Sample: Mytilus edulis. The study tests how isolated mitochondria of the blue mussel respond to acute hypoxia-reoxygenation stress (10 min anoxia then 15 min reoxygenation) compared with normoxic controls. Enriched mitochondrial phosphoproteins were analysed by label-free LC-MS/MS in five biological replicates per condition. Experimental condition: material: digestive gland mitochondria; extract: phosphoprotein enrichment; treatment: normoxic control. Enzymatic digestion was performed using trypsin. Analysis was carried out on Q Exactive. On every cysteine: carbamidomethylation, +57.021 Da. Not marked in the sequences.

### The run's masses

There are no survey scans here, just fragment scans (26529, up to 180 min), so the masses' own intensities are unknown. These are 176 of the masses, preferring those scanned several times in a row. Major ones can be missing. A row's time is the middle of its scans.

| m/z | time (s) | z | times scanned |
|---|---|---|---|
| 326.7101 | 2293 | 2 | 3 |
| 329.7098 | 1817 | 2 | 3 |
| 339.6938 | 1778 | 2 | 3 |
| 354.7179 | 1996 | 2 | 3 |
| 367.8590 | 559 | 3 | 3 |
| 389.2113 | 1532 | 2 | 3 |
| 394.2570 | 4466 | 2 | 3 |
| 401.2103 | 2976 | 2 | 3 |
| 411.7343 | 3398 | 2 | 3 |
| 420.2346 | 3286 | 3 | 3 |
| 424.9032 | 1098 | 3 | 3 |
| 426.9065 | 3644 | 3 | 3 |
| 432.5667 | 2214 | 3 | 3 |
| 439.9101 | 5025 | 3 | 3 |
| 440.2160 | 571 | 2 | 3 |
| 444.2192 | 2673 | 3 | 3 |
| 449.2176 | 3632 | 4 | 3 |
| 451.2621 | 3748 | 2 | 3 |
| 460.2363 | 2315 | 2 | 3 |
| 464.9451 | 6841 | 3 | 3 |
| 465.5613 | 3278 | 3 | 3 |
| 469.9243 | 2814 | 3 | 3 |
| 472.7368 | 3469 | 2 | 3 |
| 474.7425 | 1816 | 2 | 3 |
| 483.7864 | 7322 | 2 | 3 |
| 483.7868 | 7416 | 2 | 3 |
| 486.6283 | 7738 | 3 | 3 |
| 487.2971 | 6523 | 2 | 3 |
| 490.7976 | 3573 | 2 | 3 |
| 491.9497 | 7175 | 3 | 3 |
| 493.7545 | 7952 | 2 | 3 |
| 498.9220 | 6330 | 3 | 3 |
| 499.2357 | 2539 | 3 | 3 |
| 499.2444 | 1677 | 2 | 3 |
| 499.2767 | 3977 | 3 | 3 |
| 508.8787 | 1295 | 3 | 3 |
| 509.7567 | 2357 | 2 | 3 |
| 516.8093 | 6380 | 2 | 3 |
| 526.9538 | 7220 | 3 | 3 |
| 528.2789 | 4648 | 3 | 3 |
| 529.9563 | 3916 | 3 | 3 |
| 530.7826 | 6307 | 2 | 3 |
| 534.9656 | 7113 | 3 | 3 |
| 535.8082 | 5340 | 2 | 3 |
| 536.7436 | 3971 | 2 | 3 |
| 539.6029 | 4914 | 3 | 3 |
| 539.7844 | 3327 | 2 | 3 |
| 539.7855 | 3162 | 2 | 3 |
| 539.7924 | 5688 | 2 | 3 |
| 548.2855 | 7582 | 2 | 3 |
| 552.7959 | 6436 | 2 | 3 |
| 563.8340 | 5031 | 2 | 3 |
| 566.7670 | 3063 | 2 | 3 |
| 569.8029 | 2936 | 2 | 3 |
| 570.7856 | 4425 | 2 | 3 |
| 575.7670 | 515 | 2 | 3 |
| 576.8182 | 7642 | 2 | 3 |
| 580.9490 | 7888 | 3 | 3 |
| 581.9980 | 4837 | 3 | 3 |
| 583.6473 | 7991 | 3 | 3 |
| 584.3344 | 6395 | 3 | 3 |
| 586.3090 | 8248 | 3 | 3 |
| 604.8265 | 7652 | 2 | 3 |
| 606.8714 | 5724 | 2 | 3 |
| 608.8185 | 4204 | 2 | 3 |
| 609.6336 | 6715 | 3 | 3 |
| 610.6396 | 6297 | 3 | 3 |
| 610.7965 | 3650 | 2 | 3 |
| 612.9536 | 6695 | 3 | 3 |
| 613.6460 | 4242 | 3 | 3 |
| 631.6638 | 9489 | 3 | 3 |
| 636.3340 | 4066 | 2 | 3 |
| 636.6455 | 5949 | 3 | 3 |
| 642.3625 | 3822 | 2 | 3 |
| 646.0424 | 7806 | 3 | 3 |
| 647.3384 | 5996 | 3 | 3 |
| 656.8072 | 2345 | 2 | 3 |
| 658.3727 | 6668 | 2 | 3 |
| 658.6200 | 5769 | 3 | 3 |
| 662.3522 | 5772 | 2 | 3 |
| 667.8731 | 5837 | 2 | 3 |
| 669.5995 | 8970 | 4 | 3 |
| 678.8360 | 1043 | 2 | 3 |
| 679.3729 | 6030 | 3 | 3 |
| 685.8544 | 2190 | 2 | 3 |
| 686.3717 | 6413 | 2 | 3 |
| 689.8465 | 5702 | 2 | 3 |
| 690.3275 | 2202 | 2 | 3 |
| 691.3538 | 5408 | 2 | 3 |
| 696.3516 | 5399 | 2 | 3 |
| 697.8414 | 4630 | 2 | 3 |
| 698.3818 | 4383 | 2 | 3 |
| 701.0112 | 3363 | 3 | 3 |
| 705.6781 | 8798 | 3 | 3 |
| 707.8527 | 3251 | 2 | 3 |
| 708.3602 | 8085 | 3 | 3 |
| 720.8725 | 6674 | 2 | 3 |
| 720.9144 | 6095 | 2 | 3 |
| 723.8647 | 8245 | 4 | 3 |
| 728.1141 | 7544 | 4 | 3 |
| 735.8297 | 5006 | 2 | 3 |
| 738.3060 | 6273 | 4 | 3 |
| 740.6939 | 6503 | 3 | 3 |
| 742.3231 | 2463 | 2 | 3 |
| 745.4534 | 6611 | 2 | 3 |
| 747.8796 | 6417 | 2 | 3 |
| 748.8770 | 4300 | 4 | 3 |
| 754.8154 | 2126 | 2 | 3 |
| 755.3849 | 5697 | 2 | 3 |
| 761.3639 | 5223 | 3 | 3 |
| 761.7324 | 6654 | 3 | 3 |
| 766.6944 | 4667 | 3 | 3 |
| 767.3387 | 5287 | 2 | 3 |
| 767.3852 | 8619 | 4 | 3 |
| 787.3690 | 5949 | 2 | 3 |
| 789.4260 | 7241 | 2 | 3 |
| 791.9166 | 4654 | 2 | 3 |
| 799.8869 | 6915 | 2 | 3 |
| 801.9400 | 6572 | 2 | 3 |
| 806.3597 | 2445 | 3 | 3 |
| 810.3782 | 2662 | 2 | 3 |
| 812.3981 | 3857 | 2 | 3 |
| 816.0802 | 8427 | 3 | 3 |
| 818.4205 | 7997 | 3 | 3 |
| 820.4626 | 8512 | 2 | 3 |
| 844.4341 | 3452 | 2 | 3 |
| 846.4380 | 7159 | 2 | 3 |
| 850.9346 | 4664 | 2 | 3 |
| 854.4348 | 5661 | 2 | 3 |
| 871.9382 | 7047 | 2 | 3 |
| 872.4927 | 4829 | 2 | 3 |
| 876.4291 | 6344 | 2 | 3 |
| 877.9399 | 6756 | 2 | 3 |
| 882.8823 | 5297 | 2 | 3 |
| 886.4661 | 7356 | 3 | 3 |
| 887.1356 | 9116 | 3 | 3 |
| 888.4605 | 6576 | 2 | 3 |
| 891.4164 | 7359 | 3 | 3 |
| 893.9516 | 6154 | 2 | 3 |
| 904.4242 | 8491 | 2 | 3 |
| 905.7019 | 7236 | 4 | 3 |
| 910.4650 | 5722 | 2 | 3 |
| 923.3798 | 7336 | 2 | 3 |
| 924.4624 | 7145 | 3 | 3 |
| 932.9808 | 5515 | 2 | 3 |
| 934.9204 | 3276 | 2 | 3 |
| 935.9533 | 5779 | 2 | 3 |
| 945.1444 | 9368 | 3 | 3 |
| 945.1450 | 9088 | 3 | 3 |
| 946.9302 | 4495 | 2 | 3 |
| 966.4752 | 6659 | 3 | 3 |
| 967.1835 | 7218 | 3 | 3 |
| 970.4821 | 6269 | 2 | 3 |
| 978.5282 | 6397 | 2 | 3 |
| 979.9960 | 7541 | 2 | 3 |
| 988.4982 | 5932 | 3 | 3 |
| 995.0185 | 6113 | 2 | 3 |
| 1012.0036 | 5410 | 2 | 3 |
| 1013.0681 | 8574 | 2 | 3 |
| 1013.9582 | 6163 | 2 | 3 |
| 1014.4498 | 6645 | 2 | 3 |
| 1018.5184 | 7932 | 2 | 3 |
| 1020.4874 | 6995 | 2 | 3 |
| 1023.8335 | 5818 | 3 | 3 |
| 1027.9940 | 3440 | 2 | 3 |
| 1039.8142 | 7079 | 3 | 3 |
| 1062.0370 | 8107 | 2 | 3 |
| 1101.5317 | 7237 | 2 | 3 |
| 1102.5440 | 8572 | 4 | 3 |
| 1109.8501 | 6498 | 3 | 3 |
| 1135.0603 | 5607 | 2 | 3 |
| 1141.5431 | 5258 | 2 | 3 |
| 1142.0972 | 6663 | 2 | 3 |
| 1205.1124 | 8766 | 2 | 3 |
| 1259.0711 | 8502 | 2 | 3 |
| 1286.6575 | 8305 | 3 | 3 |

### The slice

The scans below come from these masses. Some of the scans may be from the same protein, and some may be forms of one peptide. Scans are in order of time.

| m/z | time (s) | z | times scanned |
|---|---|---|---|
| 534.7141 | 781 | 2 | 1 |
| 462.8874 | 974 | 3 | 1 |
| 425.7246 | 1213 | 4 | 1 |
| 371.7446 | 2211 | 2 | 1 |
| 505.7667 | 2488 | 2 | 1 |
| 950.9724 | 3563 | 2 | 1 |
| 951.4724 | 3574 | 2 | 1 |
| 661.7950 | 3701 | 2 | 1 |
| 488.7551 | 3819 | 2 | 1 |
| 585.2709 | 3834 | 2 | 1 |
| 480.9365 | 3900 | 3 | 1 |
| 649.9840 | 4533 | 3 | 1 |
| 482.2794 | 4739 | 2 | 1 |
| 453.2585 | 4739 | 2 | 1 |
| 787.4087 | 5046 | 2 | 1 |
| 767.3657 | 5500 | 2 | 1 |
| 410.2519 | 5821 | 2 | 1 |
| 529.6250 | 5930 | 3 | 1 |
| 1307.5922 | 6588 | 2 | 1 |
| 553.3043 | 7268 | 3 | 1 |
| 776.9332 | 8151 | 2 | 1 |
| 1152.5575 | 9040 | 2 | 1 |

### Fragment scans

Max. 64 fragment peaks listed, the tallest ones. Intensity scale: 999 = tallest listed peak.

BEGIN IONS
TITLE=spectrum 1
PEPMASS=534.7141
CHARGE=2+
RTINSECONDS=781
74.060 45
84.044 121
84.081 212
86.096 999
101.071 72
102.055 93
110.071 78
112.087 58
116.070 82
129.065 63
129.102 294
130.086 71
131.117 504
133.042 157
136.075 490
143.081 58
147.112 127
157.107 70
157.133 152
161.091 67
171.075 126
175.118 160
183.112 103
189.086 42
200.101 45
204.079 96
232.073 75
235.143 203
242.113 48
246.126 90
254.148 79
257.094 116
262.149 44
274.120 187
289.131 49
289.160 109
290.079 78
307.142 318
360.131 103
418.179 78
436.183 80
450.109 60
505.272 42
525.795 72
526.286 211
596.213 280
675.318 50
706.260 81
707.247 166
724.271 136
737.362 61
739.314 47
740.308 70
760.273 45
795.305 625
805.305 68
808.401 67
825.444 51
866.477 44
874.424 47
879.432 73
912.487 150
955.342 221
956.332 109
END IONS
Fragment ions: {"y(1)": 147.112, "y(2)": 307.142, "y(3)": 436.183, "y(4)": 596.213, "y(5)": 724.271, "y(6)": 795.305, "y(7)": 955.342, "b(2)": 274.120, "y(1)-18": 129.102, "y(1)-17": 130.086, "y(2)-18": 289.131, "y(5)-18": 706.260, "y(5)-17": 707.247, "a(2)": 246.126, "int CAQ": 360.131, "int CEC": 450.109, "Imm-E-18": 84.044, "Imm-K-17": 84.081, "Imm-L/I": 86.096, "Imm-Q": 101.071, "Imm-E": 102.055, "Imm-C(cam)": 133.042}
Best hit: LCAQCECK - 90%

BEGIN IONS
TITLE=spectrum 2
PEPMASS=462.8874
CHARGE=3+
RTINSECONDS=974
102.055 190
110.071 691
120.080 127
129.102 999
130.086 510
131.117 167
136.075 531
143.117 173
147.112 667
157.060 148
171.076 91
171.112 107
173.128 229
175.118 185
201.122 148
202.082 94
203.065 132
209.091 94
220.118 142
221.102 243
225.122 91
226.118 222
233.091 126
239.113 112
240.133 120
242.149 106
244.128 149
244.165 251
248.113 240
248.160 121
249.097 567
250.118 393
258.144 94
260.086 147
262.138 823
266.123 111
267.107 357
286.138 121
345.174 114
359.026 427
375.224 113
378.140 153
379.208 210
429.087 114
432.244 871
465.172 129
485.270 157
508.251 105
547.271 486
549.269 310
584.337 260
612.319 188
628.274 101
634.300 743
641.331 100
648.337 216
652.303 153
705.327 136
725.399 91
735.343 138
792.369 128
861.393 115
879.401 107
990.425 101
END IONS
Fragment ions: {"y(1)": 147.112, "y(2)": 262.138, "y(3)": 375.224, "y(4)": 432.244, "y(5)": 547.271, "y(6)": 634.300, "y(7)": 735.343, "y(8)": 792.369, "y(9)": 879.401, "b(2)": 242.149, "b(3)": 379.208, "b(4)": 508.251, "b(6)": 652.303, "y(1)-18": 129.102, "y(1)-17": 130.086, "y(2)-18": 244.128, "y(9)-18": 861.393, "y(10)-18": 990.425, "y(12)-18(2+)": 628.274, "b(2)-17": 225.122, "int GL-28": 143.117, "int GL": 171.112, "int SD": 203.065, "int HE-28": 239.113, "int HE-18": 249.097, "int SDG": 260.086, "int QH": 266.123, "int HE": 267.107, "int DGL": 286.138, "Imm-E": 102.055, "Imm-H": 110.071}
Best hit: IQHESGTSDGLDK - 99%

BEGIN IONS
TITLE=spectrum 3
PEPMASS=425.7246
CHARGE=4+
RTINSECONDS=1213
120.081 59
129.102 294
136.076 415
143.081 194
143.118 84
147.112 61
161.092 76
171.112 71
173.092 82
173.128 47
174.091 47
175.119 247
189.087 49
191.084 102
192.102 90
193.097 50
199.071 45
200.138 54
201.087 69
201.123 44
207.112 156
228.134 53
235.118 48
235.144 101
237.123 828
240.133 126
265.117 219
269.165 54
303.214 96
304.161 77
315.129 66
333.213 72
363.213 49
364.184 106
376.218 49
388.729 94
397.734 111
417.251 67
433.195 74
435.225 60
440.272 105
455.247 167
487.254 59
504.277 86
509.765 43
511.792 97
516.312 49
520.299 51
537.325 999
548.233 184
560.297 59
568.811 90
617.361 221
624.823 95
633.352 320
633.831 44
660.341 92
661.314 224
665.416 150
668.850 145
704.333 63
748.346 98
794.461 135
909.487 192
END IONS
Fragment ions: {"y(1)": 175.119, "y(2)": 303.214, "y(3)": 440.272, "y(4)": 537.325, "y(4)(2+)": 269.165, "y(5)": 665.416, "y(5)(2+)": 333.213, "y(6)": 794.461, "y(6)(2+)": 397.734, "y(7)": 909.487, "y(7)(2+)": 455.247, "y(8)(2+)": 511.792, "y(9)(2+)": 568.811, "y(11)(2+)": 668.850, "b(2)": 265.117, "b(3)": 364.184, "b(4)": 435.225, "y(4)-17": 520.299, "y(6)-18(2+)": 388.729, "y(9)-17(2+)": 560.297, "y(10)-17(2+)": 624.823, "y(11)-17(2+)": 660.341, "a(2)": 237.123, "int VA-28": 143.118, "int VA": 171.112, "int AE-28": 173.092, "int NL-28": 200.138, "int AE": 201.087, "int NL": 228.134, "int PH": 235.118, "int AEN": 315.129, "int KPH": 363.213, "Imm-Y": 136.076}
Best hit: TYVAENLDEKPHKR - 99%

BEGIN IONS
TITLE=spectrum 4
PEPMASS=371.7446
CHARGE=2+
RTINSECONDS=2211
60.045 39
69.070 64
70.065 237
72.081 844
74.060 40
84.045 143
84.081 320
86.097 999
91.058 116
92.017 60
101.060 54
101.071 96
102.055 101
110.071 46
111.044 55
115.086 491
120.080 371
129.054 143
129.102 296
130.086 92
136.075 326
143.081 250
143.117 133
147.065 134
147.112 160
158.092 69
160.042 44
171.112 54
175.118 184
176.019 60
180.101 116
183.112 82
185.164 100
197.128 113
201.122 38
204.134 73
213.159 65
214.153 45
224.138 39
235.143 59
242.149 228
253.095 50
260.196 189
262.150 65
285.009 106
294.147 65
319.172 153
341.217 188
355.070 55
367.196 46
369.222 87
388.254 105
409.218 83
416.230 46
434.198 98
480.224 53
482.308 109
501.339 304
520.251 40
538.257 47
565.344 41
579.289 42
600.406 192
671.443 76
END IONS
Fragment ions: {"y(1)": 147.112, "y(2)": 260.196, "y(3)": 388.254, "y(4)": 501.339, "y(5)": 600.406, "y(6)": 671.443, "b(2)": 143.081, "b(3)": 242.149, "y(1)-18": 129.102, "y(1)-17": 130.086, "b(3)-18": 224.138, "a(2)": 115.086, "a(3)": 214.153, "int AV-28": 143.117, "int AV": 171.112, "int VI-28": 185.164, "int VI": 213.159, "int VIQ": 341.217, "Imm-V": 72.081, "Imm-Q-17": 84.045, "Imm-K-17": 84.081, "Imm-L/I": 86.097, "Imm-Q": 101.071}
Best hit: AAVIQIK - 99%

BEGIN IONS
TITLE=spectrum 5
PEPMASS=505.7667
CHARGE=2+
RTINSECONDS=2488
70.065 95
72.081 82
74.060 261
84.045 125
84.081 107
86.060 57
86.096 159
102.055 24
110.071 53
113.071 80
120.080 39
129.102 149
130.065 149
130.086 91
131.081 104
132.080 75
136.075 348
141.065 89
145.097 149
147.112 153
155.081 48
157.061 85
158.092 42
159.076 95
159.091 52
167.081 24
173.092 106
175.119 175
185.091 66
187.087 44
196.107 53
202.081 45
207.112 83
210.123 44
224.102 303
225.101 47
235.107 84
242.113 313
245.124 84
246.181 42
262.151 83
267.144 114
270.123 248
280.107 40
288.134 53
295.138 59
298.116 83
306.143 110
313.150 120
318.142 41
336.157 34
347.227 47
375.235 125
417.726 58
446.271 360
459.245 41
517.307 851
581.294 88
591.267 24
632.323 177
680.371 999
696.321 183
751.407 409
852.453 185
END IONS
Fragment ions: {"y(1)": 175.119, "y(2)": 262.151, "y(3)": 375.235, "y(4)": 446.271, "y(5)": 517.307, "y(6)": 680.371, "y(7)": 751.407, "y(8)": 852.453, "b(2)": 159.076, "y(1)-17": 158.092, "y(2)-17": 245.124, "y(8)-18(2+)": 417.726, "b(2)-18": 141.065, "b(3)-18": 242.113, "b(4)-18": 313.150, "a(2)": 131.081, "int TA-28": 145.097, "int TA-18": 155.081, "int TA": 173.092, "int AY-28": 207.112, "int AY": 235.107, "int AYA": 306.143, "int TAY-18": 318.142, "int TAY": 336.157, "Imm-T": 74.060, "Imm-L/I": 86.096, "Imm-Y": 136.075}
Best hit: GTTAYAALSR - 99%

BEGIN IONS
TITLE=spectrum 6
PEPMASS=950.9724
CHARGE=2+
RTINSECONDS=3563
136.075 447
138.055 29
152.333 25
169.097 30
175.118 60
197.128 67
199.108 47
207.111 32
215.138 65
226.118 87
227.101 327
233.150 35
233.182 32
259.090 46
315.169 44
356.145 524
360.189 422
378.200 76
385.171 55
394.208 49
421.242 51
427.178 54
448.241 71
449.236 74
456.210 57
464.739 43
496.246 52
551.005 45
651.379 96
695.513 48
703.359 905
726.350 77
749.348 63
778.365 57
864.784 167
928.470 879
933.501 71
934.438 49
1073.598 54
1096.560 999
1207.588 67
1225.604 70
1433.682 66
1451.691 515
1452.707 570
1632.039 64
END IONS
Fragment ions: {"y(4)": 448.241, "y(7)": 703.359, "y(9)": 928.470, "y(9)(2+)": 464.739, "y(11)": 1096.560, "y(12)": 1225.604, "y(14)": 1451.691, "y(14)(2+)": 726.350, "b(2)": 215.138, "b(3)": 378.200, "b(4)": 449.236, "b(14)": 1452.707, "y(12)-18": 1207.588, "y(14)-18": 1433.682, "b(2)-18": 197.128, "b(3)-18": 360.189, "a(4)": 421.242, "int AP": 169.097, "int PE-28": 199.108, "int PQ": 226.118, "int PE": 227.101, "int EE": 259.090, "int PEE": 356.145, "int PSAE": 385.171, "int PAPQ": 394.208, "int APEE": 427.178, "int PSAEA": 456.210, "Imm-Y": 136.075}
Best hit: LTYAPEEPAPQPSAEATK with an M+1 precursor - 90%

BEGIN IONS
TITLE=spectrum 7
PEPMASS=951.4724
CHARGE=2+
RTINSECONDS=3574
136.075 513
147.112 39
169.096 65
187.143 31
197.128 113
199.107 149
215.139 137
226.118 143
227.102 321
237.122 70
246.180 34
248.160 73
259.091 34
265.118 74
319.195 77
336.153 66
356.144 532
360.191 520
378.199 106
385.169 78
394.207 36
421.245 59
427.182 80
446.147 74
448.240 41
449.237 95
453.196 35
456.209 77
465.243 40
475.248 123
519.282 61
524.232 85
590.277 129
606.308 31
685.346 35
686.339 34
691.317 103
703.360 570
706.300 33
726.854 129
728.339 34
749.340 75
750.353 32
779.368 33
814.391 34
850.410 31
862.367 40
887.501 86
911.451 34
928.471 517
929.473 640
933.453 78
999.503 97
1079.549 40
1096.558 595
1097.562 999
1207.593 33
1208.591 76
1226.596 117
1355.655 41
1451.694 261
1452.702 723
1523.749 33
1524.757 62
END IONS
Fragment ions: {"y(1)": 147.112, "y(2)": 248.160, "y(3)": 319.195, "y(4)": 448.240, "y(5)": 519.282, "y(6)": 606.308, "y(7)": 703.360, "y(9)": 928.471, "y(10)": 999.503, "y(11)": 1096.558, "y(14)": 1451.694, "b(2)": 215.139, "b(3)": 378.199, "b(4)": 449.237, "b(14)": 1452.702, "y(7)-18": 685.346, "y(7)-17": 686.339, "y(8)-17": 814.391, "y(9)-17": 911.451, "y(12)-18": 1207.593, "b(2)-18": 197.128, "b(3)-18": 360.191, "a(2)": 187.143, "a(4)": 421.245, "int AP": 169.096, "int PE-28": 199.107, "int PQ": 226.118, "int PE": 227.102, "int TY-28": 237.122, "int EE": 259.091, "int TY": 265.118, "int TYA": 336.153, "int PEE": 356.144, "int PSAE": 385.169, "int PAPQ": 394.207, "int APEE": 427.182, "int PEEP": 453.196, "int PSAEA": 456.209, "int PEEPA": 524.232, "Imm-Y": 136.075, "y(9) 13C": 929.473, "y(11) 13C": 1097.562, "y(12)-18 13C": 1208.591}
Best hit: LTYAPEEPAPQPSAEATK with an M+2 precursor - 99%

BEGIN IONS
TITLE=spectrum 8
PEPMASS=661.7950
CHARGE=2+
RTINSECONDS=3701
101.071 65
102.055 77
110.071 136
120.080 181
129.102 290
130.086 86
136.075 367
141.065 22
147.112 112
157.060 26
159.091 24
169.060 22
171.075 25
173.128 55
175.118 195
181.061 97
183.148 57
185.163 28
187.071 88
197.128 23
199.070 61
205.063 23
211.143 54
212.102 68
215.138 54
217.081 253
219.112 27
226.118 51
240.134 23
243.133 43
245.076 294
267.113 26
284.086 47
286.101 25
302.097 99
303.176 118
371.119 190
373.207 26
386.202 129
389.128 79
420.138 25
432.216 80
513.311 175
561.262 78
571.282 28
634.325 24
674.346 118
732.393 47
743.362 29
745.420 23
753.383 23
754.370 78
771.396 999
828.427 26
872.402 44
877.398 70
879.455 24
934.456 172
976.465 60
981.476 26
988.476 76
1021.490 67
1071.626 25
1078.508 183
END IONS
Fragment ions: {"y(1)": 175.118, "y(2)": 303.176, "y(3)": 432.216, "y(4)": 561.262, "y(5)": 674.346, "y(6)": 771.396, "y(6)(2+)": 386.202, "y(7)": 934.456, "y(8)": 1021.490, "y(9)": 1078.508, "b(2)": 245.076, "b(3)": 302.097, "b(4)": 389.128, "y(6)-18": 753.383, "y(6)-17": 754.370, "b(3)-18": 284.086, "b(4)-18": 371.119, "a(2)": 217.081, "int EG-18": 169.060, "int PL-28": 183.148, "int EG": 187.071, "int PL": 211.143, "int LE-28": 215.138, "int LE": 243.133, "Imm-Q": 101.071, "Imm-E": 102.055, "Imm-Y": 136.075}
Best hit: DEGSYPLEEQR - 99%

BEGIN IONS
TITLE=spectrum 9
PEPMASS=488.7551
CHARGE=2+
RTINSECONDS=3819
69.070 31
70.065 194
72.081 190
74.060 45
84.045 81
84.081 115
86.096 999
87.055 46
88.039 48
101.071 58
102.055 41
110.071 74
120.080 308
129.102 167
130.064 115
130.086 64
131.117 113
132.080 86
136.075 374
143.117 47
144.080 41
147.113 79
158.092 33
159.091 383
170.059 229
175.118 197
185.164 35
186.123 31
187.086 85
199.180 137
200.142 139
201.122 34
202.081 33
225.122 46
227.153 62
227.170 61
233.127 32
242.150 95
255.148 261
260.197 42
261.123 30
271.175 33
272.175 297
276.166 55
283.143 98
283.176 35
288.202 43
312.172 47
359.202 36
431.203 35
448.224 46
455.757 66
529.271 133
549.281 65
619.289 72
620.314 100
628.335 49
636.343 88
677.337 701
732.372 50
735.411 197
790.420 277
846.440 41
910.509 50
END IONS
Fragment ions: {"y(1)": 175.118, "y(2)": 288.202, "y(4)": 549.281, "y(5)": 620.314, "y(6)": 677.337, "y(7)": 790.420, "b(5)": 529.271, "y(1)-17": 158.092, "y(2)-17": 271.175, "y(3)-17": 431.203, "a(2)": 272.175, "int LGA": 242.150, "Imm-T": 74.060, "Imm-L/I": 86.096, "Imm-W": 159.091}
Best hit: WLGATCIR - 99%

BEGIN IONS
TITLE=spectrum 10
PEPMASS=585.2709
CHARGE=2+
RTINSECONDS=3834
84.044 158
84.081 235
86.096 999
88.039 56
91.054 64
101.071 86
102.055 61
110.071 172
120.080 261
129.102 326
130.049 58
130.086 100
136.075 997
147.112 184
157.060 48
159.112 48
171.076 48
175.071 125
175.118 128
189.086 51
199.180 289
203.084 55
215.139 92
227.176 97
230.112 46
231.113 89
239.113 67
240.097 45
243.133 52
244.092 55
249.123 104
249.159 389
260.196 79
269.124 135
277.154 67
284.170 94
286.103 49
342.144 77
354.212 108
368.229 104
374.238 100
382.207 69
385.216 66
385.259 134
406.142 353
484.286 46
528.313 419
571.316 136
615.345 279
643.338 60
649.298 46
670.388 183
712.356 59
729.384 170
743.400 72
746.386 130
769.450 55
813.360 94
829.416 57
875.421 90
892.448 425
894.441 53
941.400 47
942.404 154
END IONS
Fragment ions: {"y(1)": 147.112, "y(2)": 260.196, "y(3)": 374.238, "y(5)": 528.313, "y(6)": 615.345, "y(7)": 746.386, "y(1)-18": 129.102, "y(1)-17": 130.086, "y(8)-64": 829.416, "b(3)-18": 406.142, "a(1)": 102.055, "a(2)": 249.123, "int PGN": 269.124, "int PGNI": 382.207, "Imm-E-18": 84.044, "Imm-K-17": 84.081, "Imm-L/I": 86.096, "Imm-F": 120.080}
Best hit: EFM[Oxidation]MSPGNIK - 99%

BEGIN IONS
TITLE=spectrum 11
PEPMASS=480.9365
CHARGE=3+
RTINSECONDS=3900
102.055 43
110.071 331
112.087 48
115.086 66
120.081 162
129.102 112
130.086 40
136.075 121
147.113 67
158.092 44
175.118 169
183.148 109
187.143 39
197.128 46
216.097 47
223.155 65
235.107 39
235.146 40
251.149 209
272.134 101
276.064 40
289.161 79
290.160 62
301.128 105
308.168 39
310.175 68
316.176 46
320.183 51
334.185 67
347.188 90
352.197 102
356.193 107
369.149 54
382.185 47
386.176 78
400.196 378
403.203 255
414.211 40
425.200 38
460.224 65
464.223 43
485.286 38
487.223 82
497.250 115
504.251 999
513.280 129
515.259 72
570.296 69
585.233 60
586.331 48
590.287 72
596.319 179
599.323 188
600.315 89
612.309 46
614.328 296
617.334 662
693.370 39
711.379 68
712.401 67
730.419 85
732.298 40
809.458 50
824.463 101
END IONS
Fragment ions: {"y(1)": 175.118, "y(2)": 289.161, "y(3)": 403.203, "y(4)": 504.251, "y(5)": 617.334, "y(6)": 730.419, "b(3)": 400.196, "b(4)": 513.280, "b(5)": 614.328, "b(6)": 711.379, "b(6)(2+)": 356.193, "b(7)": 824.463, "y(1)-17": 158.092, "y(2)-17": 272.134, "y(3)-17": 386.176, "y(4)-17": 487.223, "y(5)-18": 599.323, "y(6)-18": 712.401, "y(7)-18": 809.458, "b(3)-18": 382.185, "b(5)-18": 596.319, "b(6)-18": 693.370, "b(6)-18(2+)": 347.188, "a(2)": 235.146, "a(4)": 485.286, "a(5)": 586.331, "int TN": 216.097, "int HL-28": 223.155, "int HL": 251.149, "int YH": 301.128, "int HLT-18": 334.185, "int HLT": 352.197, "int YHL": 414.211, "int YHLT": 515.259, "Imm-H": 110.071, "Imm-R-17": 112.087, "Imm-Y": 136.075}
Best hit: VYHLTPLLTNNR - 99%

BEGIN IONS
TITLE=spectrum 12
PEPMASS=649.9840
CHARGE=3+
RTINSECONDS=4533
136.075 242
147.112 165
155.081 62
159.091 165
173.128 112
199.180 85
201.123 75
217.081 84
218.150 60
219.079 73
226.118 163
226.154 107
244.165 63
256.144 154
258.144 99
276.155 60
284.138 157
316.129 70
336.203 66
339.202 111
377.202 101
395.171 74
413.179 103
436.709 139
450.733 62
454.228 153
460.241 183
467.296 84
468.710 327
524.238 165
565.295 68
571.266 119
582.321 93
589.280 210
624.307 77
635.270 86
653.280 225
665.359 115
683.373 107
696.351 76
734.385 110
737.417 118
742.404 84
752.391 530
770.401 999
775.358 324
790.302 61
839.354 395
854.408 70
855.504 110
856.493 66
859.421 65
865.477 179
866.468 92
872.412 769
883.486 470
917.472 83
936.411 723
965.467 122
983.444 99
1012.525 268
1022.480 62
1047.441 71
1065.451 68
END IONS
Fragment ions: {"y(1)": 147.112, "y(2)": 276.155, "y(3)": 377.202, "y(4)": 524.238, "y(5)": 653.280, "y(6)": 839.354, "y(7)": 936.411, "y(7)(2+)": 468.710, "y(8)": 1065.451, "b(2)": 226.154, "b(4)": 467.296, "b(5)": 582.321, "b(6)": 683.373, "b(7)": 770.401, "b(8)": 883.486, "b(9)": 1012.525, "y(2)-18": 258.144, "y(4)-64": 460.241, "y(5)-64": 589.280, "y(5)-18": 635.270, "y(6)-64": 775.358, "y(7)-64": 872.412, "y(7)-64(2+)": 436.709, "y(8)-18": 1047.441, "b(3)-18": 336.203, "b(5)-17": 565.295, "b(6)-18": 665.359, "b(7)-18": 752.391, "b(8)-18": 865.477, "b(8)-17": 866.468, "a(7)": 742.404, "int SI-28": 173.128, "int SI": 201.123, "int DT": 217.081, "int PQ": 226.118, "int PW-28": 256.144, "int PW": 284.138, "int WE": 316.129, "int PQL": 339.202, "int EPW-18": 395.171, "int EPW": 413.179, "int PQLD": 454.228, "int PWEM[Oxidation]TE": 790.302, "Imm-W": 159.091}
Best hit: KPQLDTSIEPWEM[Oxidation]TEK - 99%

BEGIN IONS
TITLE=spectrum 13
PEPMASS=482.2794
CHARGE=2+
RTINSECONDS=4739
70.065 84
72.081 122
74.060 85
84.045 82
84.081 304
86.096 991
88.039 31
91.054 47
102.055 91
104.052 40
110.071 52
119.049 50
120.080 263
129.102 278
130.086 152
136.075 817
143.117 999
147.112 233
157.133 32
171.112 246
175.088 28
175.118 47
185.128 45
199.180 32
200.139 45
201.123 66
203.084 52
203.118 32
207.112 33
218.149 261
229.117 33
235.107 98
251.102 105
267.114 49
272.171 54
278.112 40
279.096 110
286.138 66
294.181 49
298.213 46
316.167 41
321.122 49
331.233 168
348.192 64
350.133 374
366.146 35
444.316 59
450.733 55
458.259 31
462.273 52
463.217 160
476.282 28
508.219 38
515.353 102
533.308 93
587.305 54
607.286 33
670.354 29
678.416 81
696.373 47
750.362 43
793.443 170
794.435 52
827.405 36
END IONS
Fragment ions: {"y(1)": 147.112, "y(2)": 218.149, "y(3)": 331.233, "y(4)": 444.316, "y(5)": 515.353, "y(6)": 678.416, "y(7)": 793.443, "b(2)": 171.112, "b(3)": 286.138, "y(1)-18": 129.102, "y(1)-17": 130.086, "y(2)-18": 200.139, "y(2)-17": 201.123, "a(2)": 143.117, "int AL-28": 157.133, "int AL": 185.128, "int YA-28": 207.112, "int LD": 229.117, "int YA": 235.107, "int DY-28": 251.102, "int DY": 279.096, "int ALI": 298.213, "int YAL": 348.192, "int DYA": 350.133, "int LDYA": 463.217, "Imm-K-17": 84.081, "Imm-L/I": 86.096, "Imm-D": 88.039, "Imm-Y": 136.075}
Best hit: GLDYALIAK - 99%

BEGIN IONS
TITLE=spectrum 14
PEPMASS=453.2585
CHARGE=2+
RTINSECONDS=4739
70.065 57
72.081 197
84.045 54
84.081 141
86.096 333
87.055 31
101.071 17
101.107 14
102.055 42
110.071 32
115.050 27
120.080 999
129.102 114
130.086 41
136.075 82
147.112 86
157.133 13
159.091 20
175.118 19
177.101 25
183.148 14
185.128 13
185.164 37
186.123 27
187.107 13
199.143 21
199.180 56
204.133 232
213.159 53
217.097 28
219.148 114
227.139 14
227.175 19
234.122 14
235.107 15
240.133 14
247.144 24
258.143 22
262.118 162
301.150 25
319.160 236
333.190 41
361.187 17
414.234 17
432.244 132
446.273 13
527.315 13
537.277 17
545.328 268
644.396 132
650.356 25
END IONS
Fragment ions: {"y(1)": 147.112, "y(2)": 204.133, "y(3)": 319.160, "y(4)": 432.244, "y(5)": 545.328, "y(6)": 644.396, "b(2)": 115.050, "b(3)": 262.118, "b(4)": 361.187, "y(1)-18": 129.102, "y(1)-17": 130.086, "y(2)-18": 186.123, "y(2)-17": 187.107, "y(3)-18": 301.150, "y(4)-18": 414.234, "y(5)-18": 527.315, "a(2)": 87.055, "a(3)": 234.122, "a(4)": 333.190, "int VL-28": 185.164, "int LI-28": 199.180, "int VL": 213.159, "int FV-28": 219.148, "int LI": 227.175, "int FV": 247.144, "Imm-V": 72.081, "Imm-K-17": 84.081, "Imm-L/I": 86.096, "Imm-K": 101.107, "Imm-F": 120.080}
Best hit: GGFVLIDGK - 99%

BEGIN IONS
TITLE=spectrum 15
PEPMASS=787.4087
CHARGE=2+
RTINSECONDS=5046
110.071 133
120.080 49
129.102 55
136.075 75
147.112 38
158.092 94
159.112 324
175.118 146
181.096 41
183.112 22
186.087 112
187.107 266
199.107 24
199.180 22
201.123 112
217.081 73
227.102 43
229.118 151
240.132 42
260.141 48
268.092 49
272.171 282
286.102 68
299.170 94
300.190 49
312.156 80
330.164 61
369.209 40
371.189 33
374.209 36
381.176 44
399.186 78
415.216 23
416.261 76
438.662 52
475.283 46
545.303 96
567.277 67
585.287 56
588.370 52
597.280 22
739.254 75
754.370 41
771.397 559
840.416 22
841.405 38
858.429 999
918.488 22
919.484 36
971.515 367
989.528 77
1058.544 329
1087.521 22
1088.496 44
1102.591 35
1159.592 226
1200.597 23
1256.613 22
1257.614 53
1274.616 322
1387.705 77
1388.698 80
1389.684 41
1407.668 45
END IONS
Fragment ions: {"y(1)": 175.118, "y(3)": 416.261, "y(4)": 545.303, "y(6)": 771.397, "y(7)": 858.429, "y(8)": 971.515, "y(9)": 1058.544, "y(10)": 1159.592, "y(11)": 1274.616, "y(12)": 1387.705, "b(2)": 187.107, "b(3)": 300.190, "b(4)": 415.216, "y(1)-17": 158.092, "y(6)-17": 754.370, "y(7)-18": 840.416, "y(7)-17": 841.405, "y(11)-18": 1256.613, "b(6)-18": 585.287, "a(2)": 159.112, "int SI-18": 183.112, "int PE-28": 199.107, "int SI": 201.123, "int DT": 217.081, "int PE": 227.102, "int ID": 229.118, "int IDT-18": 312.156, "int IDT": 330.164, "int EQL": 371.189, "y(12) 13C": 1388.698}
Best hit: SVIDTSISPEEQLR - 99%

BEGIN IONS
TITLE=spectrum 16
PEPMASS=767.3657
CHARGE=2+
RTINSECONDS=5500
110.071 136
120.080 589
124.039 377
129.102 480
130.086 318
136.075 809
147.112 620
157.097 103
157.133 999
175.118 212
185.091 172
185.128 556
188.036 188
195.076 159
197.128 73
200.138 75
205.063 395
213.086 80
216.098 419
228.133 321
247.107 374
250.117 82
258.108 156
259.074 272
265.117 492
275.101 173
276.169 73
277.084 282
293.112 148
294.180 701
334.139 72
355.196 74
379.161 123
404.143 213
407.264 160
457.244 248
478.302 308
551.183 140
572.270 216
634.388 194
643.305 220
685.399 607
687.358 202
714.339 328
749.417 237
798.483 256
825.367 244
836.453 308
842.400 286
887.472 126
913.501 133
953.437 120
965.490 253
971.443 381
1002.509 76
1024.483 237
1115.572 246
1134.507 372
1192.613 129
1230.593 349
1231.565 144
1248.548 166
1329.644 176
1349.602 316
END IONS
Fragment ions: {"y(1)": 147.112, "y(2)": 294.180, "y(3)": 457.244, "y(4)": 572.270, "y(5)": 643.305, "y(6)": 714.339, "y(7)": 842.400, "y(8)": 971.443, "y(9)": 1134.507, "y(10)": 1248.548, "y(11)": 1349.602, "b(2)": 185.128, "y(1)-18": 129.102, "y(1)-17": 130.086, "y(2)-18": 276.169, "y(7)-17": 825.367, "y(8)-18": 953.437, "a(2)": 157.133, "int TN": 216.098, "int EQ": 258.108, "int TNY": 379.161, "Imm-F": 120.080, "Imm-Y": 136.075}
Best hit: AITNYEQAADYFK - 99%
Likely interfering peptide: EYEM[Oxidation]ESDGVALFK/2 at m/z 767.34, with b(2) 293.112, y(3) 407.264, y(4) 478.302, y(6) 634.388, y(7) 749.417, y(8) 836.453, y(9) 965.490

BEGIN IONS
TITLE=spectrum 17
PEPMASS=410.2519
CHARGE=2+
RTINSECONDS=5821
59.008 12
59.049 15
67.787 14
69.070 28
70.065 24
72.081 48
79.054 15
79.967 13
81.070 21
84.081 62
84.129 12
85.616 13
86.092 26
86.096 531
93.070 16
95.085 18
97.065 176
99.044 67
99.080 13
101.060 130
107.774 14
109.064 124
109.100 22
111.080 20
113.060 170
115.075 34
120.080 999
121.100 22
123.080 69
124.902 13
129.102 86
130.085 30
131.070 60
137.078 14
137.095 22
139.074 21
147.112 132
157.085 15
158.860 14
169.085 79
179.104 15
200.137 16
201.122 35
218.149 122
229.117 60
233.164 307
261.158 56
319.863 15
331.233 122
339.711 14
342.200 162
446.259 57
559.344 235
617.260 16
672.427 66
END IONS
Fragment ions: {"y(1)": 147.112, "y(2)": 218.149, "y(3)": 331.233, "y(4)": 446.259, "y(5)": 559.344, "y(6)": 672.427, "b(2)": 261.158, "y(1)-18": 129.102, "y(1)-17": 130.085, "y(2)-18": 200.137, "y(2)-17": 201.122, "a(2)": 233.164, "int LD": 229.117, "int LLD": 342.200, "Imm-K-17": 84.081, "Imm-L/I": 86.096, "Imm-F": 120.080}
Best hit: FLLDLAK - 90% or FILDIAK - 5% or FLLDIAK - 5%

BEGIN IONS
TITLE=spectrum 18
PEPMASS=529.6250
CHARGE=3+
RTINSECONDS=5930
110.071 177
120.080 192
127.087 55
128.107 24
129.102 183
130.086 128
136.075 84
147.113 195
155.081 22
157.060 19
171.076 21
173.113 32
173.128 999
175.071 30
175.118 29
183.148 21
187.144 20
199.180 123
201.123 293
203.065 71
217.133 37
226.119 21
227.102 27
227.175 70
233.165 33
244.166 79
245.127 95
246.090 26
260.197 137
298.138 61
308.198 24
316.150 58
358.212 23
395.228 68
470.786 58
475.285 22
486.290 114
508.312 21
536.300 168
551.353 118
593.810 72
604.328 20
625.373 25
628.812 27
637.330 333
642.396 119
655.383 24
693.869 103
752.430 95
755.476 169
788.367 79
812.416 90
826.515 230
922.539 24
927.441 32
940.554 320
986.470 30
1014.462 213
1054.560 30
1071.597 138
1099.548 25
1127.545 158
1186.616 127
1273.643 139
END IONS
Fragment ions: {"y(1)": 147.113, "y(2)": 260.197, "y(4)": 486.290, "y(5)": 642.396, "y(6)": 755.476, "y(7)": 826.515, "y(8)": 940.554, "y(8)(2+)": 470.786, "y(9)": 1071.597, "y(9)(2+)": 536.300, "y(10)": 1186.616, "y(10)(2+)": 593.810, "y(11)": 1273.643, "y(11)(2+)": 637.330, "y(12)(2+)": 693.869, "b(2)": 201.123, "y(1)-18": 129.102, "y(1)-17": 130.086, "y(5)-17": 625.373, "y(8)-18": 922.539, "y(9)-17": 1054.560, "y(11)-17(2+)": 628.812, "a(2)": 173.128, "int SD-28": 175.071, "int LI-28": 199.180, "int SD": 203.065, "int PE": 227.102, "int LI": 227.175, "int MN": 246.090, "int ISD-18": 298.138, "int ISD": 316.150}
Best hit: SLISDMNALRPEIK - 99%

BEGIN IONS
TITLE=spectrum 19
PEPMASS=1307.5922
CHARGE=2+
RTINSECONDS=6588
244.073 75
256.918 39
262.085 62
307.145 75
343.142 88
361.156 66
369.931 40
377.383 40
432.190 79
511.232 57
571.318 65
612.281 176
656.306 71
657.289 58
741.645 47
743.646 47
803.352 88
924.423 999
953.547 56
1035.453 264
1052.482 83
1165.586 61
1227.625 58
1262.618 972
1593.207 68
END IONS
Fragment ions: {"y(2)": 307.145, "y(4)": 511.232, "y(5)": 612.281, "y(8)": 924.423, "y(9)": 1052.482, "y(11)": 1262.618, "b(2)": 262.085, "b(3)": 361.156, "b(4)": 432.190, "b(7)": 803.352, "y(9)-17": 1035.453, "b(2)-18": 244.073, "b(3)-18": 343.142, "b(6)-18": 656.306}
Best hit: CTVAELESEEGFPIQPSQTGFCK - 99%

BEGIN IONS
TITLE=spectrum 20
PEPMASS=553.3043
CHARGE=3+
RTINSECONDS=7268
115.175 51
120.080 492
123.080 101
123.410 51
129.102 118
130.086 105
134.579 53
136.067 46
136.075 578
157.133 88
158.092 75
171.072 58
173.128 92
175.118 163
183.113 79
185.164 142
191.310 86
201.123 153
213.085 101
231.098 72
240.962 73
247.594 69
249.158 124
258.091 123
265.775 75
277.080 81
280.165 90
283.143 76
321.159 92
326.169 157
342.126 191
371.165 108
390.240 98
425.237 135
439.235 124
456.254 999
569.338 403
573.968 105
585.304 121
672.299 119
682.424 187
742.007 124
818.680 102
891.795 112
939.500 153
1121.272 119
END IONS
Fragment ions: {"y(1)": 175.118, "y(4)": 456.254, "y(5)": 569.338, "y(6)": 682.424, "y(8)": 939.500, "b(2)": 231.098, "y(1)-17": 158.092, "b(2)-18": 213.085, "b(3)-18": 326.169, "b(4)-18": 425.237, "int PC": 258.091, "Imm-Y": 136.075}
Best hit: ETLVYIPCIIPPSR - 90%

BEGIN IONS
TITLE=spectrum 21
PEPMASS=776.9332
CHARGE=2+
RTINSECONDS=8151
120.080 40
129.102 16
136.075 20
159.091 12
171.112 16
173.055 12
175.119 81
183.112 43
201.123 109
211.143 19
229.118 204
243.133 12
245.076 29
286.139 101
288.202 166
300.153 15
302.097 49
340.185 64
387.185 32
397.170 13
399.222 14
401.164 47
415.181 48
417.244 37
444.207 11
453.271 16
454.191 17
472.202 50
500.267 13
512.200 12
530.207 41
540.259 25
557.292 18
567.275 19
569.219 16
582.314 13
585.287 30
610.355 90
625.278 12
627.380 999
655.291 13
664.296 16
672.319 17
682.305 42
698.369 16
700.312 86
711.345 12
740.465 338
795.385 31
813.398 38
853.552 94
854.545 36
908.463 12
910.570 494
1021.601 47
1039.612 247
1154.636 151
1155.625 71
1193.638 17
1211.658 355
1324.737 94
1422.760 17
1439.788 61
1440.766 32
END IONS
Fragment ions: {"y(1)": 175.119, "y(2)": 288.202, "y(3)": 417.244, "y(5)": 627.380, "y(6)": 740.465, "y(7)": 853.552, "y(8)": 910.570, "y(9)": 1039.612, "y(10)": 1154.636, "y(11)": 1211.658, "y(12)": 1324.737, "b(2)": 229.118, "b(4)": 399.222, "b(7)": 700.312, "b(8)": 813.398, "y(5)-17": 610.355, "y(9)-18": 1021.601, "b(6)-18": 625.278, "b(7)-18": 682.305, "b(8)-18": 795.385, "b(9)-18": 908.463, "a(2)": 201.123, "a(7)": 672.319, "int LG": 171.112, "int GD": 173.055, "int IP": 211.143, "int LE": 243.133, "int DE": 245.076, "int DLG": 286.139, "int EGL": 300.153, "int GDE": 302.097, "int PLE": 340.185, "int DLGD": 401.164, "int LGDE": 415.181, "int IPLE": 453.271}
Best hit: IDLGDEGLIPLEIR - 99%

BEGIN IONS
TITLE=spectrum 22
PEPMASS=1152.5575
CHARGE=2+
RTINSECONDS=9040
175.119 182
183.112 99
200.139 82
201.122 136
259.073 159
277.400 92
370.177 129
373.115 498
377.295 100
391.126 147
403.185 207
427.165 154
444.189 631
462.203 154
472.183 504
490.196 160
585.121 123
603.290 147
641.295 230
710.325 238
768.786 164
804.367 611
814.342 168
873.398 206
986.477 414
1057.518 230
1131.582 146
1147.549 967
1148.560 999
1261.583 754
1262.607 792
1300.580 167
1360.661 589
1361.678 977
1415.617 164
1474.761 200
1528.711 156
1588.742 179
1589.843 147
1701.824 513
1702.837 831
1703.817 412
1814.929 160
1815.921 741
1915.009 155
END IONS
Fragment ions: {"y(1)": 175.119, "y(5)": 641.295, "y(6)": 804.367, "y(9)": 1147.549, "y(10)": 1261.583, "y(11)": 1360.661, "y(14)": 1701.824, "y(15)": 1814.929, "b(3)": 391.126, "b(4)": 490.196, "b(5)": 603.290, "b(2)-18": 259.073, "b(3)-18": 373.115, "b(4)-18": 472.183, "b(7)-17": 814.342, "b(15)-18": 1702.837, "b(15)-17": 1703.817, "y(9) 13C": 1148.560}
Best hit: EM[Oxidation]NVINNIVNPFVYGFFDR - 99%

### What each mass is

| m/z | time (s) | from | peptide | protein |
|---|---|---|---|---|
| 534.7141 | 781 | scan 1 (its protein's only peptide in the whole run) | LCAQCECK | Transmembrane protein 9 (A0A8S3RD02) (rests on one peptide) |
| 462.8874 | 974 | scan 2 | IQHESGTSDGLDK | PIK3R1_2_3 (A0A8S3S046) |
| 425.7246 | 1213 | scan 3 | TYVAENLDEKPHKR | ARRB (A0A8S3SSM3) |
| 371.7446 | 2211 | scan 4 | AAVIQIK | NAPA (A0A8S3Q9Q9) |
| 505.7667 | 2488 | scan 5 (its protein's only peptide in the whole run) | GTTAYAALSR | Uncharacterized protein (A0A8S3SA51) (rests on one peptide) |
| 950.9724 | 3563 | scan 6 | LTYAPEEPAPQPSAEATK with an M+1 precursor | ARRB (A0A8S3SSM3) |
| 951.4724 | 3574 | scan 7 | LTYAPEEPAPQPSAEATK with an M+2 precursor | ARRB (A0A8S3SSM3) |
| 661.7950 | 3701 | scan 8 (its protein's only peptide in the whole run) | DEGSYPLEEQR | Syndecan (A0A8S3VA31) (rests on one peptide) |
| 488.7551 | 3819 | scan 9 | WLGATCIR | Beta-glucuronidase (A0A8S3RGV3) |
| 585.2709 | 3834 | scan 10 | EFM[Oxidation]MSPGNIK | ARRB (A0A8S3SSM3) |
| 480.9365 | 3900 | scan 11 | VYHLTPLLTNNR | ARRB (A0A8S3SSM3) |
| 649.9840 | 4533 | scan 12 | KPQLDTSIEPWEM[Oxidation]TEK | SELENBP1 (A0A8S3R0G6) |
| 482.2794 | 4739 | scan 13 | GLDYALIAK | Beta-glucuronidase (A0A8S3RGV3) |
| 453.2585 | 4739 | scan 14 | GGFVLIDGK | SELENBP1 (A0A8S3R0G6) |
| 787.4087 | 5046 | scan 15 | SVIDTSISPEEQLR | PIK3R1_2_3 (A0A8S3S046) |
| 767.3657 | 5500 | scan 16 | AITNYEQAADYFK | NAPA (A0A8S3Q9Q9) |
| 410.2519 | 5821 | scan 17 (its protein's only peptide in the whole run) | FLLDLAK | STK31 (A0A8S3QPQ5) (rests on one peptide) |
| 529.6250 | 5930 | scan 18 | SLISDMNALRPEIK | PIK3R1_2_3 (A0A8S3S046) |
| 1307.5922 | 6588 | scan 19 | CTVAELESEEGFPIQPSQTGFCK | ARRB (A0A8S3SSM3) |
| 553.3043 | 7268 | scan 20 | ETLVYIPCIIPPSR | SELENBP1 (A0A8S3R0G6) |
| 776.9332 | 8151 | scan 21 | IDLGDEGLIPLEIR | SELENBP1 (A0A8S3R0G6) |
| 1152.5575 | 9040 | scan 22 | EM[Oxidation]NVINNIVNPFVYGFFDR | CCKAR (A0A8S3VFB1) |

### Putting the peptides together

- Scans 2, 15 and 18: 3 peptides of PIK3R1_2_3 (MEDL_24458, A0A8S3S046). These scans cover residues 2197-2209, 2272-2285 and 2501-2514 of its 2672 residues.
- Scans 3, 6, 7, 10, 11 and 19: 5 peptides of ARRB (MEDL_37092, A0A8S3SSM3). These scans cover residues 160-173, 183-210 and 263-297 of its 425 residues.
- Scans 4 and 16: 2 peptides of NAPA (MEDL_7155, A0A8S3Q9Q9). These scans cover residues 63-69 and 136-148 of its 288 residues.
- Scans 9 and 13: 2 peptides of Beta-glucuronidase (MEDL_20590, A0A8S3RGV3). These scans cover residues 319-327 and 334-341 of its 1055 residues.
- Scans 12, 14, 20 and 21: 4 peptides of SELENBP1 (MEDL_16819, A0A8S3R0G6). These scans cover residues 29-42, 121-136, 167-175 and 246-259 of its 486 residues.